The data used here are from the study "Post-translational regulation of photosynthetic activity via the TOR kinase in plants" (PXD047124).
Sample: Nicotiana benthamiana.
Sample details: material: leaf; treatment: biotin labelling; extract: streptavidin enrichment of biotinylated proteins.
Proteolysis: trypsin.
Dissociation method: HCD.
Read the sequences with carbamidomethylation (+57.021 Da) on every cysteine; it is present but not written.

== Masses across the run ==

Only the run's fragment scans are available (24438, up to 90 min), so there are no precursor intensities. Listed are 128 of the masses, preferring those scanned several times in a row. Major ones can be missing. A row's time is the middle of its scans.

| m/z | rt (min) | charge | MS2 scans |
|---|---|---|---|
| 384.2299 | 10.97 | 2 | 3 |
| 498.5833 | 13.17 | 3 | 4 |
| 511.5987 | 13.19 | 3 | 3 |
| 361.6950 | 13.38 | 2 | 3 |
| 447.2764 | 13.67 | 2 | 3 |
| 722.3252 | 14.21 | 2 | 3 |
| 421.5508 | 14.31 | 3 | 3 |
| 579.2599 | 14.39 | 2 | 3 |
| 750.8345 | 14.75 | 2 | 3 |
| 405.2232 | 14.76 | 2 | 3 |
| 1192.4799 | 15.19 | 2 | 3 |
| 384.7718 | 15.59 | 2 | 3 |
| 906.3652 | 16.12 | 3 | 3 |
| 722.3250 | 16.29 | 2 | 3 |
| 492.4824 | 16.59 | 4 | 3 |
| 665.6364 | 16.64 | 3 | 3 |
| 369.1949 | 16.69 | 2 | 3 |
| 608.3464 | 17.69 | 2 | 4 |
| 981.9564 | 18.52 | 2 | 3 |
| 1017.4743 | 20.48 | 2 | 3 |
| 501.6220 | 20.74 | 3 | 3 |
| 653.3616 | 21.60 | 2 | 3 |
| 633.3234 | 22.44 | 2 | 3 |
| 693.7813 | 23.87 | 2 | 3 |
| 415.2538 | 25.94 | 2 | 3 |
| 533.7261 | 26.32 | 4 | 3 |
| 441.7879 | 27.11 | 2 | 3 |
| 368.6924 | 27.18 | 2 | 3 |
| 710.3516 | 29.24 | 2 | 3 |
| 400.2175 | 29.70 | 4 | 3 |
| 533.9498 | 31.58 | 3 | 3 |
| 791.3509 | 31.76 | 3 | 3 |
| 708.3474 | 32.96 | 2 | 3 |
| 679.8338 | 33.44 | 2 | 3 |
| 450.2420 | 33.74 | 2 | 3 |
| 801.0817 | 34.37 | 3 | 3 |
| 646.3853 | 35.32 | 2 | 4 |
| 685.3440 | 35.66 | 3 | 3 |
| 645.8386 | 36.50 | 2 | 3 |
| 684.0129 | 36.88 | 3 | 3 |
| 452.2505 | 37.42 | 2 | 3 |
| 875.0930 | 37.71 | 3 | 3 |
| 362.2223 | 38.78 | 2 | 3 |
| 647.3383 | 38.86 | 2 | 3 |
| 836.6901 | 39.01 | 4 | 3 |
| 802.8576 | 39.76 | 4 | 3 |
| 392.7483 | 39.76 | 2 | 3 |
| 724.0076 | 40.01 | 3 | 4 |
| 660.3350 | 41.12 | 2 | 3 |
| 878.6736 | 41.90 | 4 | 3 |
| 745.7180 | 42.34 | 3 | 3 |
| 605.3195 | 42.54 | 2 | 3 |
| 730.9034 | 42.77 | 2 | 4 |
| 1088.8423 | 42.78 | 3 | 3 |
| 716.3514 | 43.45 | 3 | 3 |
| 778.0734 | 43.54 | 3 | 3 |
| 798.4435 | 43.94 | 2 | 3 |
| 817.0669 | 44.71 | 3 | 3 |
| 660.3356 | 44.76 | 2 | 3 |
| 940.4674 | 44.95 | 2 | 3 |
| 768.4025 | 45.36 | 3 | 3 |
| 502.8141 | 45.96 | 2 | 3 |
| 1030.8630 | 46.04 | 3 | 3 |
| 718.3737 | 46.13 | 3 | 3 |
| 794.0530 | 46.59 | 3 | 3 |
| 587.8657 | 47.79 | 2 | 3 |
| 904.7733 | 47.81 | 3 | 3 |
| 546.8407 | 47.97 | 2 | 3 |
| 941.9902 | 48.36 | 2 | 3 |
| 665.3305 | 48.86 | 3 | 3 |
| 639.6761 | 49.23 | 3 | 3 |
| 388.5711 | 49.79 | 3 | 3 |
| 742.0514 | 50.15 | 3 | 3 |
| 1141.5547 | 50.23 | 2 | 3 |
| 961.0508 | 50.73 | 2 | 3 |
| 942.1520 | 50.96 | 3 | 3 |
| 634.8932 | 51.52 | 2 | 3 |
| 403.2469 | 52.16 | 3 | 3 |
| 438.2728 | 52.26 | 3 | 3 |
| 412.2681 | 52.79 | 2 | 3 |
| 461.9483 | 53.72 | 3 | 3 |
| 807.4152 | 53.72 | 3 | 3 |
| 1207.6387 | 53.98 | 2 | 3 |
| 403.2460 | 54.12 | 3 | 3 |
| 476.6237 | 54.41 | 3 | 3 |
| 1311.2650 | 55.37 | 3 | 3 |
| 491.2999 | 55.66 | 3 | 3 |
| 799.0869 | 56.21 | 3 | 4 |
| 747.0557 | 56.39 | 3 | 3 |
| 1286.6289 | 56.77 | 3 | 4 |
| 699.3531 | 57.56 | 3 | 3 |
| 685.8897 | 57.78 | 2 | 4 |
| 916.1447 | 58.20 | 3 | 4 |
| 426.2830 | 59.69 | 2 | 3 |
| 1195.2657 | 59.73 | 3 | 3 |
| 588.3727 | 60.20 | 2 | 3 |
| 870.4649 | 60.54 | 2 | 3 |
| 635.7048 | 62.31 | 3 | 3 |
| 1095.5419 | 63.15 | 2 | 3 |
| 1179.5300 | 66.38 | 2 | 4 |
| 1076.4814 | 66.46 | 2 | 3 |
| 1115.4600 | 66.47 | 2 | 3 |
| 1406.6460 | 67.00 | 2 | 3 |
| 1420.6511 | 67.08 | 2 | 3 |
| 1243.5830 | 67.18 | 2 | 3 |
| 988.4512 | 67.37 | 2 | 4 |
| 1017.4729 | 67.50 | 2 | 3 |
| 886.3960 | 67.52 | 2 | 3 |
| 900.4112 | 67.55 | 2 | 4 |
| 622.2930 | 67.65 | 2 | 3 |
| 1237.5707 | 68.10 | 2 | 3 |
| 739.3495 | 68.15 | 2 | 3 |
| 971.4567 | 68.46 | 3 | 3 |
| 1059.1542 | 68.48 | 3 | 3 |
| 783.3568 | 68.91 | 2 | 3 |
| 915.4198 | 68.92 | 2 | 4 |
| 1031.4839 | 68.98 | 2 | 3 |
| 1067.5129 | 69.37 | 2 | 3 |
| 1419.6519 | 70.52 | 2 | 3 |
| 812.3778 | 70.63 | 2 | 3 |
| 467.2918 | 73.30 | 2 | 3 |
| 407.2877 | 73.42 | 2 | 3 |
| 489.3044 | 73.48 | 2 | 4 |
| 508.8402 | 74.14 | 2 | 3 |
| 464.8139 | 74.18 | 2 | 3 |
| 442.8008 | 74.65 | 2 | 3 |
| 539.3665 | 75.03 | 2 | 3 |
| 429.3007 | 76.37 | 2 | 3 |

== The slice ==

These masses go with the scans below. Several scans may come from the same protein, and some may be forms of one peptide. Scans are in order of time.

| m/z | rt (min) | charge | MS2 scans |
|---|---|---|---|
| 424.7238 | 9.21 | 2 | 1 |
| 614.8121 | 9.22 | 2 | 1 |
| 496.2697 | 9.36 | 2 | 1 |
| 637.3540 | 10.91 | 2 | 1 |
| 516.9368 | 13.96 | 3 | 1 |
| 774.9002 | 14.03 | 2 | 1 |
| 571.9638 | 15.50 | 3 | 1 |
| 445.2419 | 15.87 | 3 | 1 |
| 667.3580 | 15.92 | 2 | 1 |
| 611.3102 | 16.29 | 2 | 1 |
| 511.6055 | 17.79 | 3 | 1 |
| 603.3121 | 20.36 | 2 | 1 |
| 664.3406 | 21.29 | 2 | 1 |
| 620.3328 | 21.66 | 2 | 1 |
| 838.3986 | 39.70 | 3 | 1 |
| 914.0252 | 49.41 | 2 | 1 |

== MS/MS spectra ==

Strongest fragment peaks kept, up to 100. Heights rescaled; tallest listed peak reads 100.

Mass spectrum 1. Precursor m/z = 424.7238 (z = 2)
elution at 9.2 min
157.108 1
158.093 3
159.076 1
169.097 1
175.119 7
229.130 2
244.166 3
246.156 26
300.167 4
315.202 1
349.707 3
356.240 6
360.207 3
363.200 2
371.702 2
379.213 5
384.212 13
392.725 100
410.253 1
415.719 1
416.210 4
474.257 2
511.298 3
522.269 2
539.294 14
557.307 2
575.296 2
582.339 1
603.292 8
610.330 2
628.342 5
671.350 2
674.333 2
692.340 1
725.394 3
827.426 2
First choice: RAM[Oxidation]VEAR [99%]
Fragment annotation:
157.108  y1-H2O
158.093  y1-NH3
175.119  y1
229.130  y2-NH3
246.156  y2
392.725  parent-CH4SO²⁺
410.253  b4-CH4SO
415.719  parent-H2O²⁺
416.210  parent-NH3²⁺
539.294  b5-CH4SO
557.307  y5-CH4SO
575.296  a5
603.292  b5
610.330  b6-CH4SO
628.342  y6-CH4SO
674.333  b6
692.340  y6

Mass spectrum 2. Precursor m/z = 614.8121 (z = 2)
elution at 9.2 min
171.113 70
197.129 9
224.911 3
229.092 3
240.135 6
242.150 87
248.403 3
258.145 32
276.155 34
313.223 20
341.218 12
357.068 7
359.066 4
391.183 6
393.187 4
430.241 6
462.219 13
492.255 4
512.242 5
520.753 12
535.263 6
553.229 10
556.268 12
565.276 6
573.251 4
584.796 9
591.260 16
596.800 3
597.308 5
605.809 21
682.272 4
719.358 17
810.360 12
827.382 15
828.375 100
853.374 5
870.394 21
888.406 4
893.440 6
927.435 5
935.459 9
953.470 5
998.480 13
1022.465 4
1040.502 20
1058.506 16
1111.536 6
First choice: VASVH[Oxidation]KEADEK [70%]
Fragment annotation:
171.113  b2
240.135  b3-H2O
258.145  b3
276.155  y2
391.183  y3
462.219  y4
492.255  b5-H2O
520.753  y9-H2O²⁺
556.268  y10-H2O²⁺
565.276  y10²⁺
573.251  y5-H2O
591.260  y5
605.809  parent-H2O²⁺
719.358  y6
935.459  b9-H2O
953.470  b9
1040.502  y9-H2O
1058.506  y9
1111.536  y10-H2O

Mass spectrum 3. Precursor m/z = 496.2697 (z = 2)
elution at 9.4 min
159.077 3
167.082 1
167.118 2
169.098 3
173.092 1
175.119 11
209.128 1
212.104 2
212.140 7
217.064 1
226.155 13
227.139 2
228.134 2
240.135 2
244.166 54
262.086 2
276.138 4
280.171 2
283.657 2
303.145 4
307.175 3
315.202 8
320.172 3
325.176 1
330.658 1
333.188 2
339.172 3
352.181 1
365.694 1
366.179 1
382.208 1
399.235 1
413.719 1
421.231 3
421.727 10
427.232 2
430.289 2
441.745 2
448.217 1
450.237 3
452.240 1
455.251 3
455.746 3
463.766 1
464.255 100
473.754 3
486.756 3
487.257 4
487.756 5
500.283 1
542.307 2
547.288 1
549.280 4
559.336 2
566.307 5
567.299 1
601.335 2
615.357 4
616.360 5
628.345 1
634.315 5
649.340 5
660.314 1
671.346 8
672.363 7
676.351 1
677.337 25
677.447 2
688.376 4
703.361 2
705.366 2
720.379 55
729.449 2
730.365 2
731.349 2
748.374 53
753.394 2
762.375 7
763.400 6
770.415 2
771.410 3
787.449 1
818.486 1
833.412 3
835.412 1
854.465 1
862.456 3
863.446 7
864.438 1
First choice: YRATGQAPK [99%]
Fragment annotation:
226.155  y2-H2O
227.139  y2-NH3
244.166  y2
303.145  b2-NH3
315.202  y3
320.172  b2
330.658  b6-NH3²⁺
339.172  b6²⁺
366.179  b7-NH3²⁺
487.756  parent-NH3²⁺
500.283  y5
549.280  b5
601.335  y6
649.340  a6
660.314  b6-NH3
672.363  y7
677.337  b6
720.379  a7
730.365  b7-H2O
731.349  b7-NH3
748.374  b7

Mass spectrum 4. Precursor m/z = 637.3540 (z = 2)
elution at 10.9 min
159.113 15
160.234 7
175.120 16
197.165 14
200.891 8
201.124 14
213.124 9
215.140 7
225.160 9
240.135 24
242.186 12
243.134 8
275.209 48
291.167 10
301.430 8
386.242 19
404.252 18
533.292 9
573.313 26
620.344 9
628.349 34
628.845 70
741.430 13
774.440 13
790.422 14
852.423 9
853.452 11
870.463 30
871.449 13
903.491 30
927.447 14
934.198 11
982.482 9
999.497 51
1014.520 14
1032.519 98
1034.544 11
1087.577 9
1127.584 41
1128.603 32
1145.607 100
First choice: KLEEQLEEKK [99%]
Fragment annotation:
215.140  internal LE-CO
225.160  b2-NH3
242.186  b2
243.134  internal LE
275.209  y2
386.242  y3-H2O
404.252  y3
533.292  y4
573.313  y9²⁺
628.349  parent-H2O²⁺
628.845  parent-NH3²⁺
774.440  y6
870.463  b7
903.491  y7
982.482  b8-NH3
999.497  b8
1014.520  y8-H2O
1032.519  y8
1127.584  b9
1145.607  y9

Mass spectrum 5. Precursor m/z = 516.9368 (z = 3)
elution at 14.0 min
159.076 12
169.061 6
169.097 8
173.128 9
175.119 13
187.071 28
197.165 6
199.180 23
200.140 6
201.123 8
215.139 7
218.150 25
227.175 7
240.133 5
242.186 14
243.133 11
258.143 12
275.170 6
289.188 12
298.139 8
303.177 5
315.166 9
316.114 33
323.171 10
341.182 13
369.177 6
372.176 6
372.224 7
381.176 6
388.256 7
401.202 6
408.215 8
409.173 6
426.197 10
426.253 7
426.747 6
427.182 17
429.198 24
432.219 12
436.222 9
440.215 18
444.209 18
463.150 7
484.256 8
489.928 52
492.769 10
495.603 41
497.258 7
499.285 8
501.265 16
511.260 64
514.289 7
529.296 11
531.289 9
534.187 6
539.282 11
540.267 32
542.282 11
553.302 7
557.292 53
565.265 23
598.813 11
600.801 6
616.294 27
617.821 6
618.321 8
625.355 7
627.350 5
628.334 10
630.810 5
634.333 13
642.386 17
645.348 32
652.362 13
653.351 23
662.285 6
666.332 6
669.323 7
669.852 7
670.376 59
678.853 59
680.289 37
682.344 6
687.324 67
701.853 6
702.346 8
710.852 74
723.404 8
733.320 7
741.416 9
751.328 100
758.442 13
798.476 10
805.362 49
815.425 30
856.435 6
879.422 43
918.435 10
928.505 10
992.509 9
First choice: KGEELLKADEM[Oxidation]AAK [99%]
Fragment annotation:
159.076  internal GE-CO
169.061  internal GE-H2O
169.097  b2-NH3
187.071  internal GE
199.180  internal LL-CO
200.140  y2-H2O
201.123  y2-NH3
215.139  internal EL-CO
218.150  y2
227.175  internal LL
242.186  internal LK
243.133  internal EL
289.188  y3
298.139  b3-NH3
315.166  b3
316.114  internal GEE
372.176  internal EEL
372.224  y4-CH4SO
408.215  y8-CH4SO²⁺
426.197  b4-H2O
426.253  b8-H2O²⁺
426.747  b8-NH3²⁺
427.182  b4-NH3
429.198  internal GEEL
436.222  y4
440.215  y8²⁺
444.209  b4
463.150  internal ADEM[Oxidation]
484.256  b9-NH3²⁺
492.769  b9²⁺
495.603  parent-CH4SO³⁺
501.265  y5-CH4SO
511.260  parent-NH3³⁺
529.296  a5
539.282  b5-H2O
540.267  b5-NH3
553.302  y10²⁺
557.292  b5
565.265  y5
616.294  y6-CH4SO
617.821  y11²⁺
618.321  y11²⁺+i
630.810  b11²⁺
642.386  a6
652.362  b6-H2O
653.351  b6-NH3
662.285  y6-H2O
666.332  b12²⁺
670.376  b6
678.853  y13-CH4SO²⁺
680.289  y6
682.344  y12²⁺
701.853  b13²⁺
702.346  y13-NH3²⁺
710.852  y13²⁺
733.320  y7-H2O
751.328  y7
798.476  b7
815.425  y8-CH4SO
879.422  y8
928.505  y9-CH4SO
992.509  y9

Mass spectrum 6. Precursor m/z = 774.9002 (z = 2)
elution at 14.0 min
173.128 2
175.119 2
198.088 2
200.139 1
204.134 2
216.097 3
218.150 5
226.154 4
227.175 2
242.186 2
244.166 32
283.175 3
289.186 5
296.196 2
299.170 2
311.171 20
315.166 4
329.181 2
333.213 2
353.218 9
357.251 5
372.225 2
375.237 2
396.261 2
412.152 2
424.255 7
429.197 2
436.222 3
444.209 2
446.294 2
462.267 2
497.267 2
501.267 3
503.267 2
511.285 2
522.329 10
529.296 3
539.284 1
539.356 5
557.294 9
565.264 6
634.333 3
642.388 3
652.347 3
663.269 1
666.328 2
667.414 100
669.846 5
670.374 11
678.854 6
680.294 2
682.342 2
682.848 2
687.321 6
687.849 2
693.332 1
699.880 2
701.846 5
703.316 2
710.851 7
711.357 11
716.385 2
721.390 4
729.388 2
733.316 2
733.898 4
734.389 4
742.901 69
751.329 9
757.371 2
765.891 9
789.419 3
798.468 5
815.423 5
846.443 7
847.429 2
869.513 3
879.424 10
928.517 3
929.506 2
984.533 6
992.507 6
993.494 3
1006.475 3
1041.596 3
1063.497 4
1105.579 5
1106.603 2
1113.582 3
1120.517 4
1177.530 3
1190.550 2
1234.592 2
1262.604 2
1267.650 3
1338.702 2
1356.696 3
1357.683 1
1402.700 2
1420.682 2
The same neutral mass as scan 5, in a different charge state and at about the same time. The peaks in common include scan 5's y4, y5, y6, y7, y8, y9, y12²⁺ and y13²⁺.
First choice: KGEELLKADEM[Oxidation]AAK [99%]
Fragment annotation:
200.139  y2-H2O
218.150  y2
289.186  y3
315.166  b3
372.225  y4-CH4SO
429.197  internal GEEL
436.222  y4
444.209  b4
501.267  y5-CH4SO
529.296  a5
539.284  b5-H2O
557.294  b5
565.264  y5
663.269  y6-NH3
666.328  b12²⁺
670.374  b6
678.854  y13-CH4SO²⁺
680.294  y6
682.342  y12²⁺
682.848  y12²⁺+i
693.332  b13-NH3²⁺
701.846  b13²⁺
710.851  y13²⁺
711.357  y13²⁺+i
733.316  y7-H2O
742.901  parent-CH4SO²⁺
751.329  y7
765.891  parent-H2O²⁺
798.468  b7
815.423  y8-CH4SO
869.513  b8
879.424  y8
984.533  b9
992.507  y9
1041.596  y10-CH4SO
1105.579  y10
1113.582  b10
1267.650  b12-CH4SO
1356.696  y13-CH4SO
1402.700  b13
1420.682  y13

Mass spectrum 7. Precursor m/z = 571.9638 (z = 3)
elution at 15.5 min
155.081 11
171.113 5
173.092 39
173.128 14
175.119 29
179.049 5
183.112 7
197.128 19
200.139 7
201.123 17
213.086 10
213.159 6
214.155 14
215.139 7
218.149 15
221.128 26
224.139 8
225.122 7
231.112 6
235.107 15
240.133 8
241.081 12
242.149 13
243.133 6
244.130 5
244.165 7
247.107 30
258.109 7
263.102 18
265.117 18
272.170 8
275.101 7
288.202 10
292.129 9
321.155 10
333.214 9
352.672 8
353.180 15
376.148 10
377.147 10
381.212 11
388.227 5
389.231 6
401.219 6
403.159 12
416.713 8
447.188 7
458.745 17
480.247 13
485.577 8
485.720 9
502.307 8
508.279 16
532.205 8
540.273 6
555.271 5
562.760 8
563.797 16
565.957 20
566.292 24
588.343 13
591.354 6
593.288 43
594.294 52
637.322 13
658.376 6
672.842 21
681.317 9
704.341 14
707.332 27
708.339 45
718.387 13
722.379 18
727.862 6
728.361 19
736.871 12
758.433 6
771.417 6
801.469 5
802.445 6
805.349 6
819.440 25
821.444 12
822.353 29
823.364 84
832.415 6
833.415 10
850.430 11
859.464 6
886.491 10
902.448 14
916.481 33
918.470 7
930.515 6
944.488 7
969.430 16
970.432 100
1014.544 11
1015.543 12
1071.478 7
First choice: QLQAEEVGGGDKEVVR [99%]
Fragment annotation:
175.119  y1
214.155  a2
224.139  b2-H2O
225.122  b2-NH3
242.149  b2
353.180  b3-NH3
458.745  y9²⁺
508.279  y10²⁺
563.797  y11-H2O²⁺
565.957  parent-H2O³⁺
566.292  parent-NH3³⁺
637.322  y12²⁺
672.842  y13²⁺
681.317  b6-H2O
727.862  y14-H2O²⁺
728.361  y14-NH3²⁺
736.871  y14²⁺
802.445  y7
859.464  y8
916.481  y9
1015.543  y10
Another precursor seems to contribute: ATFDNPDYAK [z=2] - b2 173.092, y2 218.149, y3 381.212, y5 593.288, y6 707.332, y8 969.430

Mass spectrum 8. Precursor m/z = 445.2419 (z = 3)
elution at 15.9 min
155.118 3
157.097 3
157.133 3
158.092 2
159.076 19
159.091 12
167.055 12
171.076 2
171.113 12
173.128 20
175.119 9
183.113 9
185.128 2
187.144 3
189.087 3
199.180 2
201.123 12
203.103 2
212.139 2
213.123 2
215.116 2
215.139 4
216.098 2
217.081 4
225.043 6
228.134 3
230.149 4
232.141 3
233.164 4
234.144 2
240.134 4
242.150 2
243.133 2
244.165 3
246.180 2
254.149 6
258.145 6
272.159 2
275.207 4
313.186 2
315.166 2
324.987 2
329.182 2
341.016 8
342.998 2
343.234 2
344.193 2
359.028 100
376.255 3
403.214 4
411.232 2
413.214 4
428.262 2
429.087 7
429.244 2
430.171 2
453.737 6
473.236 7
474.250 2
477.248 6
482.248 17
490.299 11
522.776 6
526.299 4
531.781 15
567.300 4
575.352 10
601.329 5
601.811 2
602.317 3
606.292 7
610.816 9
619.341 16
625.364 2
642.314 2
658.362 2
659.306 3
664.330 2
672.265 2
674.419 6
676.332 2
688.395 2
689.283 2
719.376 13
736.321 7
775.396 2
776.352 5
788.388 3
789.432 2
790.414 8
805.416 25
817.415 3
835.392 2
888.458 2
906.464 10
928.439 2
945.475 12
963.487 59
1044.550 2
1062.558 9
First choice: LSAVGTWENTKK [99%]
Fragment annotation:
157.097  internal VG
159.076  internal SA
159.091  imm. W
171.113  internal AV
173.128  a2
183.113  b2-H2O
201.123  b2
212.139  internal TK-H2O
216.098  internal NT
228.134  internal AVG
230.149  internal TK
240.134  internal SAV-H2O
244.165  a3
254.149  b3-H2O
258.145  internal SAV
272.159  b3
275.207  y2
315.166  internal SAVG
329.182  internal AVGT
344.193  internal NTK
376.255  y3
403.214  y6²⁺
430.171  internal WEN
453.737  y7²⁺
473.236  internal ENTK
482.248  y8²⁺
490.299  y4
522.776  y9-H2O²⁺
531.781  y9²⁺
567.300  y10²⁺
601.329  y5-H2O
601.811  y11-H2O²⁺
602.317  y5-NH3
610.816  y11²⁺
619.341  y5
788.388  y6-NH3
805.416  y6
888.458  y7-H2O
906.464  y7
945.475  y8-H2O
963.487  y8
1044.550  y9-H2O
1062.558  y9

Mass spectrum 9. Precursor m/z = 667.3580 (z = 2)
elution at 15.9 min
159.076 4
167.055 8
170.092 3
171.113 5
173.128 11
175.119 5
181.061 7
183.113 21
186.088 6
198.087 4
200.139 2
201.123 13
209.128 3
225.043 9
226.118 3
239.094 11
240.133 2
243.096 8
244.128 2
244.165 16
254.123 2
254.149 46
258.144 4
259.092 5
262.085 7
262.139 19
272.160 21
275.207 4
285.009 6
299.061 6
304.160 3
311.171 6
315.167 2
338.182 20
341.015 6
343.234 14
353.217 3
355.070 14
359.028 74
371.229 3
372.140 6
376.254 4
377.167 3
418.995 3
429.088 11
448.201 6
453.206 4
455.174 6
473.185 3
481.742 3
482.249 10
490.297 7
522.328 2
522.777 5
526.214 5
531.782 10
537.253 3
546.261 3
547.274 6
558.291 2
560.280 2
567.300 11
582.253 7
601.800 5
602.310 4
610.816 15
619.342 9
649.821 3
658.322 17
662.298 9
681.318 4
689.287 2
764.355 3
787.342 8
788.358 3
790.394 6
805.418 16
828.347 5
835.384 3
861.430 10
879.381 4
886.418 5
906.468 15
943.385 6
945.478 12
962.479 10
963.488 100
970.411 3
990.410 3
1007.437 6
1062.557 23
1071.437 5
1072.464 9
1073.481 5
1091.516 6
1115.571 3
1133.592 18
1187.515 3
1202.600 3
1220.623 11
The same neutral mass as scan 8, in a different charge state and at about the same time. The peaks in common include scan 8's y6, y7, y8, y8²⁺, y9, y9²⁺, y10²⁺ and y11²⁺.
First choice: LSAVGTWENTKK [99%]
Fragment annotation:
159.076  internal SA
171.113  internal AV
173.128  a2
183.113  b2-H2O
201.123  b2
240.133  internal SAV-H2O
244.165  a3
254.149  b3-H2O
258.144  internal SAV
272.160  b3
275.207  y2
315.167  internal SAVG
343.234  a4
353.217  b4-H2O
371.229  b4
376.254  y3
482.249  y8²⁺
490.297  y4
522.777  y9-H2O²⁺
531.782  y9²⁺
558.291  y10-H2O²⁺
567.300  y10²⁺
602.310  y5-NH3
610.816  y11²⁺
619.342  y5
805.418  y6
906.468  y7
945.478  y8-H2O
963.488  y8
1062.557  y9
1133.592  y10
1220.623  y11

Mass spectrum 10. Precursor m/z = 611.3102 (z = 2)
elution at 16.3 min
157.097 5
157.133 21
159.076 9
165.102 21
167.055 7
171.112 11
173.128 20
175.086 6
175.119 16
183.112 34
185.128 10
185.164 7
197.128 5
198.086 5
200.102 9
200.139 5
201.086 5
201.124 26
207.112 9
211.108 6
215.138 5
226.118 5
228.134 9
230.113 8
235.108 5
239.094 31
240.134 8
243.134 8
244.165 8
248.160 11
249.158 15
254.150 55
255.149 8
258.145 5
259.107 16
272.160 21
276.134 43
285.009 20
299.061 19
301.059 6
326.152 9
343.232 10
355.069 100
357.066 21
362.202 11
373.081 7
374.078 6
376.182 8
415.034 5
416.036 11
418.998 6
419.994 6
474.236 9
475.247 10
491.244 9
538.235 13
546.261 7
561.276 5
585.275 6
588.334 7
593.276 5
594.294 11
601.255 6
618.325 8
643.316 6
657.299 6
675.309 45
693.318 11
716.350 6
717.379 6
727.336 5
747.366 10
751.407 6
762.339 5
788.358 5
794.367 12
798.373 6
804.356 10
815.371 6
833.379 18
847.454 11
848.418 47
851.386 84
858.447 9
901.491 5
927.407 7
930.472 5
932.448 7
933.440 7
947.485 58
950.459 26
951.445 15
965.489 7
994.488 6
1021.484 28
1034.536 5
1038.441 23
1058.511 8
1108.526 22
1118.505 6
Against scan 9, this peptide measures about 112.10 Da lighter. Shared peaks include that scan's b2 and b3. Moved by the same mass: scan 9's y6 to 693.318 (y5 here), y7 to 794.367 (y6 here), y8 to 851.386 (y7 here), y9 to 950.459 (y8 here), y10 to 1021.484 (y9 here).
First choice: LSAVGTW[Oxidation]ENTK [90%]
Fragment annotation:
173.128  a2
183.112  b2-H2O
201.124  b2
228.134  internal AVG
240.134  internal SAV-H2O
244.165  a3
248.160  y2
254.150  b3-H2O
258.145  internal SAV
272.160  b3
362.202  y3
491.244  y4
546.261  y10-NH3²⁺
675.309  y5-H2O
693.318  y5
794.367  y6
833.379  y7-H2O
851.386  y7
932.448  y8-H2O
933.440  y8-NH3
950.459  y8
1021.484  y9
1108.526  y10

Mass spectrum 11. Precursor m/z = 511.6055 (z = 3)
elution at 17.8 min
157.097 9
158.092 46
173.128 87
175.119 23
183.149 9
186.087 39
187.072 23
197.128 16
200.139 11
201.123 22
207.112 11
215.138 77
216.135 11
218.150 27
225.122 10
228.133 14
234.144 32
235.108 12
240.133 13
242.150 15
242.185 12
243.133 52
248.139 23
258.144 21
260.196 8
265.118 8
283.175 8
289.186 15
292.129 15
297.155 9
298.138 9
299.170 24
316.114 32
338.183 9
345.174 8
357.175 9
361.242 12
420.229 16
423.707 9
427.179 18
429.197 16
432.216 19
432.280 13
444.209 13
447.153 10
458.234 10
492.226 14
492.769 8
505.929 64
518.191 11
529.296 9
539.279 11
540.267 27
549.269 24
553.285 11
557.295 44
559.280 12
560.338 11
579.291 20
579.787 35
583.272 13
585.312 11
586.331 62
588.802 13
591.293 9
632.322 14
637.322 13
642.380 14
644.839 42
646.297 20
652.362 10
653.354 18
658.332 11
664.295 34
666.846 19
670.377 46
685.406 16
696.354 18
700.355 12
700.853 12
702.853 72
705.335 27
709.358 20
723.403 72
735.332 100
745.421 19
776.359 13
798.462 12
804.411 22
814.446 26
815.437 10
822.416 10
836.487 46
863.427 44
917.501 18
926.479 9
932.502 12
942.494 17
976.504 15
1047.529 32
Relative to scan 6, the neutral mass is about 15.99 Da lighter. The peaks in common include scan 6's b4, b5, b6, b7, y2 and y3. Moved by the same mass, divided by the ion's charge: that scan's b12²⁺ to 658.332, y4 to 420.229, y5 to 549.269, y6 to 664.295, y7 to 735.332.
First choice: KGEELLKADEMAAK [99%]
Fragment annotation:
200.139  y2-H2O
201.123  y2-NH3
218.150  y2
289.186  y3
297.155  b3-H2O
298.138  b3-NH3
316.114  internal GEE
420.229  y4
423.707  y8-NH3²⁺
427.179  b4-NH3
429.197  internal GEEL
432.216  y8²⁺
444.209  b4
447.153  internal ADEM
492.769  b9²⁺
505.929  parent-NH3³⁺
529.296  a5
539.279  b5-H2O
540.267  b5-NH3
549.269  y5
557.295  b5
642.380  a6
652.362  b6-H2O
653.354  b6-NH3
658.332  b12²⁺
664.295  y6
670.377  b6
702.853  y13²⁺
735.332  y7
798.462  b7
863.427  y8
976.504  y9

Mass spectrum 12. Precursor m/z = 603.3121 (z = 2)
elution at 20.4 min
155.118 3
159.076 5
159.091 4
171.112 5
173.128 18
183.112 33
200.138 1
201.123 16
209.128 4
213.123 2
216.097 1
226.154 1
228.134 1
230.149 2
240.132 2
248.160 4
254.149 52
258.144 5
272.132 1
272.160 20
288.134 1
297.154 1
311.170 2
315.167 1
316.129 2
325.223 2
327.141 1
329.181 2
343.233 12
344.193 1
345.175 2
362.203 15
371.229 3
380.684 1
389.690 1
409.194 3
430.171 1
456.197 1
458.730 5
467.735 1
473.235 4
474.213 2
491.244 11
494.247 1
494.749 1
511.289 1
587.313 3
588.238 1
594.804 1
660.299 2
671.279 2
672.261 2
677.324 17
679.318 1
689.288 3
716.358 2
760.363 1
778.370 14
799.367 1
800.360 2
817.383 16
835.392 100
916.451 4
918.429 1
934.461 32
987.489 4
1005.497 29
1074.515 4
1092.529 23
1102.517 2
Against scan 10, this peptide measures about 16.00 Da lighter. The peaks in common include that scan's b2, b3, y2, y3 and y4. Shifted by that mass: that scan's y5 to 677.324, y6 to 778.370, y7 to 835.392, y8 to 934.461, y9 to 1005.497.
First choice: LSAVGTWENTK [99%]
Fragment annotation:
159.076  internal SA
159.091  imm. W
171.112  internal AV
173.128  a2
183.112  b2-H2O
201.123  b2
216.097  internal NT
228.134  internal AVG
230.149  y2-H2O
240.132  internal SAV-H2O
248.160  y2
254.149  b3-H2O
258.144  internal SAV
272.160  b3
288.134  internal TW
315.167  internal SAVG
316.129  internal WE
329.181  internal AVGT
343.233  a4
344.193  y3-H2O
345.175  y3-NH3
362.203  y3
371.229  b4
380.684  y6-H2O²⁺
389.690  y6²⁺
409.194  y7-H2O²⁺
430.171  internal WEN
458.730  y8-H2O²⁺
467.735  y8²⁺
473.235  y4-H2O
474.213  y4-NH3
491.244  y4
494.247  y9-H2O²⁺
494.749  y9-H2O²⁺+i
511.289  b6-H2O
660.299  y5-NH3
677.324  y5
760.363  y6-H2O
778.370  y6
817.383  y7-H2O
835.392  y7
916.451  y8-H2O
934.461  y8
987.489  y9-H2O
1005.497  y9
1074.515  y10-H2O
1092.529  y10

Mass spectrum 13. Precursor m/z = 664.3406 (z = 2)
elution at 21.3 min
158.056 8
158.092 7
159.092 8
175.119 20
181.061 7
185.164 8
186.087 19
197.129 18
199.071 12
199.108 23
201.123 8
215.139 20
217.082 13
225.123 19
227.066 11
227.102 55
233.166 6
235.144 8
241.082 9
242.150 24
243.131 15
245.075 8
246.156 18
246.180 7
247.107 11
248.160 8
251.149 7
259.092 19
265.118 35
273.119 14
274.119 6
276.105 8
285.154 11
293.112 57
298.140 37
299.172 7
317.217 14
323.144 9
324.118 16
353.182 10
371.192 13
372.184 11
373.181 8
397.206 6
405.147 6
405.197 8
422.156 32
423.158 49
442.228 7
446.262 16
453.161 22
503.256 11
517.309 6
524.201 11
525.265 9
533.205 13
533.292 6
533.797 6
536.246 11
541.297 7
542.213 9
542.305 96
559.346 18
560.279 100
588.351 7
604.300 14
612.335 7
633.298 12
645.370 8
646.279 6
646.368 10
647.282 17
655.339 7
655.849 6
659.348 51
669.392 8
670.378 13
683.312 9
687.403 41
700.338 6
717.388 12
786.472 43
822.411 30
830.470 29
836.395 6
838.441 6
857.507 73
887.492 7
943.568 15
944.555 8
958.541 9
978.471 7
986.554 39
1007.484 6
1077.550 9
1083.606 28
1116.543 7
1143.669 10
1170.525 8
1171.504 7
First choice: EDPEAVQIEAVK [99%]
Fragment annotation:
217.082  a2
227.066  b2-H2O
245.075  b2
246.180  y2
298.140  internal PEA
299.172  internal AVQ
317.217  y3
324.118  b3-H2O
353.182  internal QIE-H2O
371.192  internal QIE
397.206  internal PEAV
442.228  internal QIEA
446.262  y4
453.161  b4-H2O
524.201  b5-H2O
525.265  internal PEAVQ
533.292  y10-H2O²⁺
533.797  y10-NH3²⁺
542.213  b5
542.305  y10²⁺
559.346  y5
655.339  parent-H2O²⁺
669.392  y6-H2O
670.378  y6-NH3
687.403  y6
786.472  y7
857.507  y8
986.554  y9
1083.606  y10

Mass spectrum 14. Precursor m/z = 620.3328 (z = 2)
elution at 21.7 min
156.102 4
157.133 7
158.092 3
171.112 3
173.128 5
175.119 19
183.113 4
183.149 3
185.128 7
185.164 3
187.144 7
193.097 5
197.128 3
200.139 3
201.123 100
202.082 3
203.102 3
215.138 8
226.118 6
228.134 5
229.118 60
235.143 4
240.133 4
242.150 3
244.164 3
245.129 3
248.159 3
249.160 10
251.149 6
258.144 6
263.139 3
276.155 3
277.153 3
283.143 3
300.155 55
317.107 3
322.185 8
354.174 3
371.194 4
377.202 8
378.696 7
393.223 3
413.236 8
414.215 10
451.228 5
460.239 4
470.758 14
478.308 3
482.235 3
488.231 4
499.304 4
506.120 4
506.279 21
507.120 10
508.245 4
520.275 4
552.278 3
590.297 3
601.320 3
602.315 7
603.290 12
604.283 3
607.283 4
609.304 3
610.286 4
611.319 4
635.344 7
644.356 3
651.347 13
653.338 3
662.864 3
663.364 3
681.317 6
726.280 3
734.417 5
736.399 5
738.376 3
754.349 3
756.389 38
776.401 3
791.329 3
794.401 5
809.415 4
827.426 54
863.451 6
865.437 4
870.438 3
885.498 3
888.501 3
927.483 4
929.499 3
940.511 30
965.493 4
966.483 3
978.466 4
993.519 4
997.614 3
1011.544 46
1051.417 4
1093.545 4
First choice: DIALAHLETEK [99%]
Fragment annotation:
157.133  internal IA-CO
185.128  internal IA
201.123  a2
229.118  b2
251.149  internal HL
258.144  y2-H2O
276.155  y2
300.155  b3
322.185  internal LAH
377.202  y3
378.696  y6²⁺
393.223  internal ALAH
413.236  b4
414.215  y7²⁺
451.228  internal AHLE
470.758  y8²⁺
488.231  y4-H2O
506.279  y9²⁺
601.320  y5-H2O
611.319  parent-H2O²⁺
734.417  b7
738.376  y6-H2O
756.389  y6
809.415  y7-H2O
827.426  y7
863.451  b8
940.511  y8
1011.544  y9
1093.545  b10

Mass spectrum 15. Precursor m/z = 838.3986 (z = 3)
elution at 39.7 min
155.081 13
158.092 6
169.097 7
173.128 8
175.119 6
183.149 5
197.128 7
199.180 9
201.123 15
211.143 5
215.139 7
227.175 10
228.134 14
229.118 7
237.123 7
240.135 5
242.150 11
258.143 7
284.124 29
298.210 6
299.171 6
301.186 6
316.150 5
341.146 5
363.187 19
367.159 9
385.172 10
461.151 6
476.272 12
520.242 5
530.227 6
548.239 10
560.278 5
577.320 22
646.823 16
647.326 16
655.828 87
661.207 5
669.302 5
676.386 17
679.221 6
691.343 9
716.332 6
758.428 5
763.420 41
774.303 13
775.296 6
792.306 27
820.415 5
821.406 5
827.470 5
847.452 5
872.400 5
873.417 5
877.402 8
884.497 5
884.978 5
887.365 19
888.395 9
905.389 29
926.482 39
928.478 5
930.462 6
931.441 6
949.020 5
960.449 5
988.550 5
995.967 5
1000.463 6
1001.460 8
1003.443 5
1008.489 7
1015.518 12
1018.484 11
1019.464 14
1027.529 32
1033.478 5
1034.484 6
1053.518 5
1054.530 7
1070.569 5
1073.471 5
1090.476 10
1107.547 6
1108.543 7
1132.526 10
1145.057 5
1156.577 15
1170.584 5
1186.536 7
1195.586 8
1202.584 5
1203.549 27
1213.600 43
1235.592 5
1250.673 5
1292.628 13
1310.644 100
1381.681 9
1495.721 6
First choice: ISMSEEDLLNAPGETYSVTLSEK [90%]
Fragment annotation:
155.081  internal PG
169.097  internal AP
173.128  a2
197.128  internal TL-H2O
199.180  internal LL-CO
201.123  b2
215.139  internal TL
227.175  internal LL
228.134  internal LN
229.118  internal DL
258.143  y2-H2O
284.124  internal PGE
299.171  internal LNA
363.187  y3
385.172  internal PGET
461.151  internal SEED
476.272  y4
520.242  a5
530.227  b5-H2O
548.239  b5
577.320  y5
646.823  y12-H2O²⁺
647.326  y12-H2O²⁺+i
655.828  y12²⁺
676.386  y6
691.343  y13²⁺
763.420  y7
774.303  b7-H2O
792.306  b7
905.389  b8
926.482  y8
1000.463  b9-H2O
1018.484  b9
1027.529  y9
1132.526  b10
1156.577  y10
1186.536  b11-NH3
1195.586  y11-H2O
1203.549  b11
1213.600  y11
1292.628  y12-H2O
1310.644  y12
1381.681  y13
1495.721  y14

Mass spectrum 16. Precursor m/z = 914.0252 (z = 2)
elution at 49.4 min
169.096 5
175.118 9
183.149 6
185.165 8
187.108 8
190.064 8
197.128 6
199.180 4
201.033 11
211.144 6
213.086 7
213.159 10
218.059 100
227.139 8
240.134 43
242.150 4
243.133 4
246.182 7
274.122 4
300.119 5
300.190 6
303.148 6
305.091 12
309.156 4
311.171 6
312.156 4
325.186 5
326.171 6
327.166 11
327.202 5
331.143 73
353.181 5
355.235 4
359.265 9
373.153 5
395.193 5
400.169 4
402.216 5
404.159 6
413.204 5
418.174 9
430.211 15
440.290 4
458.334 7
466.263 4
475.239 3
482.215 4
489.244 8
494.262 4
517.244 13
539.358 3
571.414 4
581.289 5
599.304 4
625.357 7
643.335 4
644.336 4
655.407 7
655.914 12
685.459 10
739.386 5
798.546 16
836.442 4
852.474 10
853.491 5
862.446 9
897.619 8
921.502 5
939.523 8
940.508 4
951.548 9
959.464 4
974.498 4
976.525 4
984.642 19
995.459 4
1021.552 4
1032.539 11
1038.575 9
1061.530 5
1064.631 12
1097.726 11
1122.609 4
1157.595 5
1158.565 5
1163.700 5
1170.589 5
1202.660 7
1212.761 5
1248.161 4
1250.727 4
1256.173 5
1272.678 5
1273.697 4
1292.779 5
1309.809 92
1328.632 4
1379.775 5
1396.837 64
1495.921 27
First choice: unassigned

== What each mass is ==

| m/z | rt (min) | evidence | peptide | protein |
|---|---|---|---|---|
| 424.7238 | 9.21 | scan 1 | RAM[Oxidation]VEAR | Remorin (A0A076L1Z5) |
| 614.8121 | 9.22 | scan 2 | VASVH[Oxidation]KEADEK (uncertain) | Remorin (A0A076L1Z5), if the peptide is right |
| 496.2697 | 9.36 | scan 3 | YRATGQAPK | Remorin (A0A076L1Z5) |
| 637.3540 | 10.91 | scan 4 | KLEEQLEEKK | Remorin (A0A076L1Z5) |
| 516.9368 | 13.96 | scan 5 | KGEELLKADEM[Oxidation]AAK | Remorin (A0A076L1Z5) |
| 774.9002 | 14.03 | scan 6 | KGEELLKADEM[Oxidation]AAK | Remorin (A0A076L1Z5) |
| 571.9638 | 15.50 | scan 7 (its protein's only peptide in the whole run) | QLQAEEVGGGDKEVVR | Magnesium protoporphyrin IX methyltransferase, chloroplastic (A0A1U7WG90) (rests on one peptide) |
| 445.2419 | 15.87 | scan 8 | LSAVGTWENTKK | Remorin (A0A076L1Z5) |
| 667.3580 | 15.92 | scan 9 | LSAVGTWENTKK | Remorin (A0A076L1Z5) |
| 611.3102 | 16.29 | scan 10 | LSAVGTW[Oxidation]ENTK | Remorin (A0A076L1Z5) |
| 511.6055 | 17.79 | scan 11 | KGEELLKADEMAAK | Remorin (A0A076L1Z5) |
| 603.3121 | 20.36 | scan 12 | LSAVGTWENTK | Remorin (A0A076L1Z5) |
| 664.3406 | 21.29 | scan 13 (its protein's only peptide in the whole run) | EDPEAVQIEAVK | non-specific serine/threonine protein kinase (A0A1U7VM95) (rests on one peptide) |
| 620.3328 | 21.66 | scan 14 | DIALAHLETEK | Remorin (A0A076L1Z5) |
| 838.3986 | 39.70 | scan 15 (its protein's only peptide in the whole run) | ISMSEEDLLNAPGETYSVTLSEK | a variant or close relative of Plastocyanin B'/B'' (P35477) (rests on one peptide) |
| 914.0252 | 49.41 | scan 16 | not assigned | - |

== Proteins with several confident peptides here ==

- Scans 1, 3, 4, 5, 6, 8, 9, 10, 11, 12 and 14: 7 peptides of Remorin (LOC107810092, A0A076L1Z5, Nicotiana tabacum). These scans cover residues 52-62, 86-97, 106-115 and 137-166 of its 174 residues. Scan 2 may belong here too.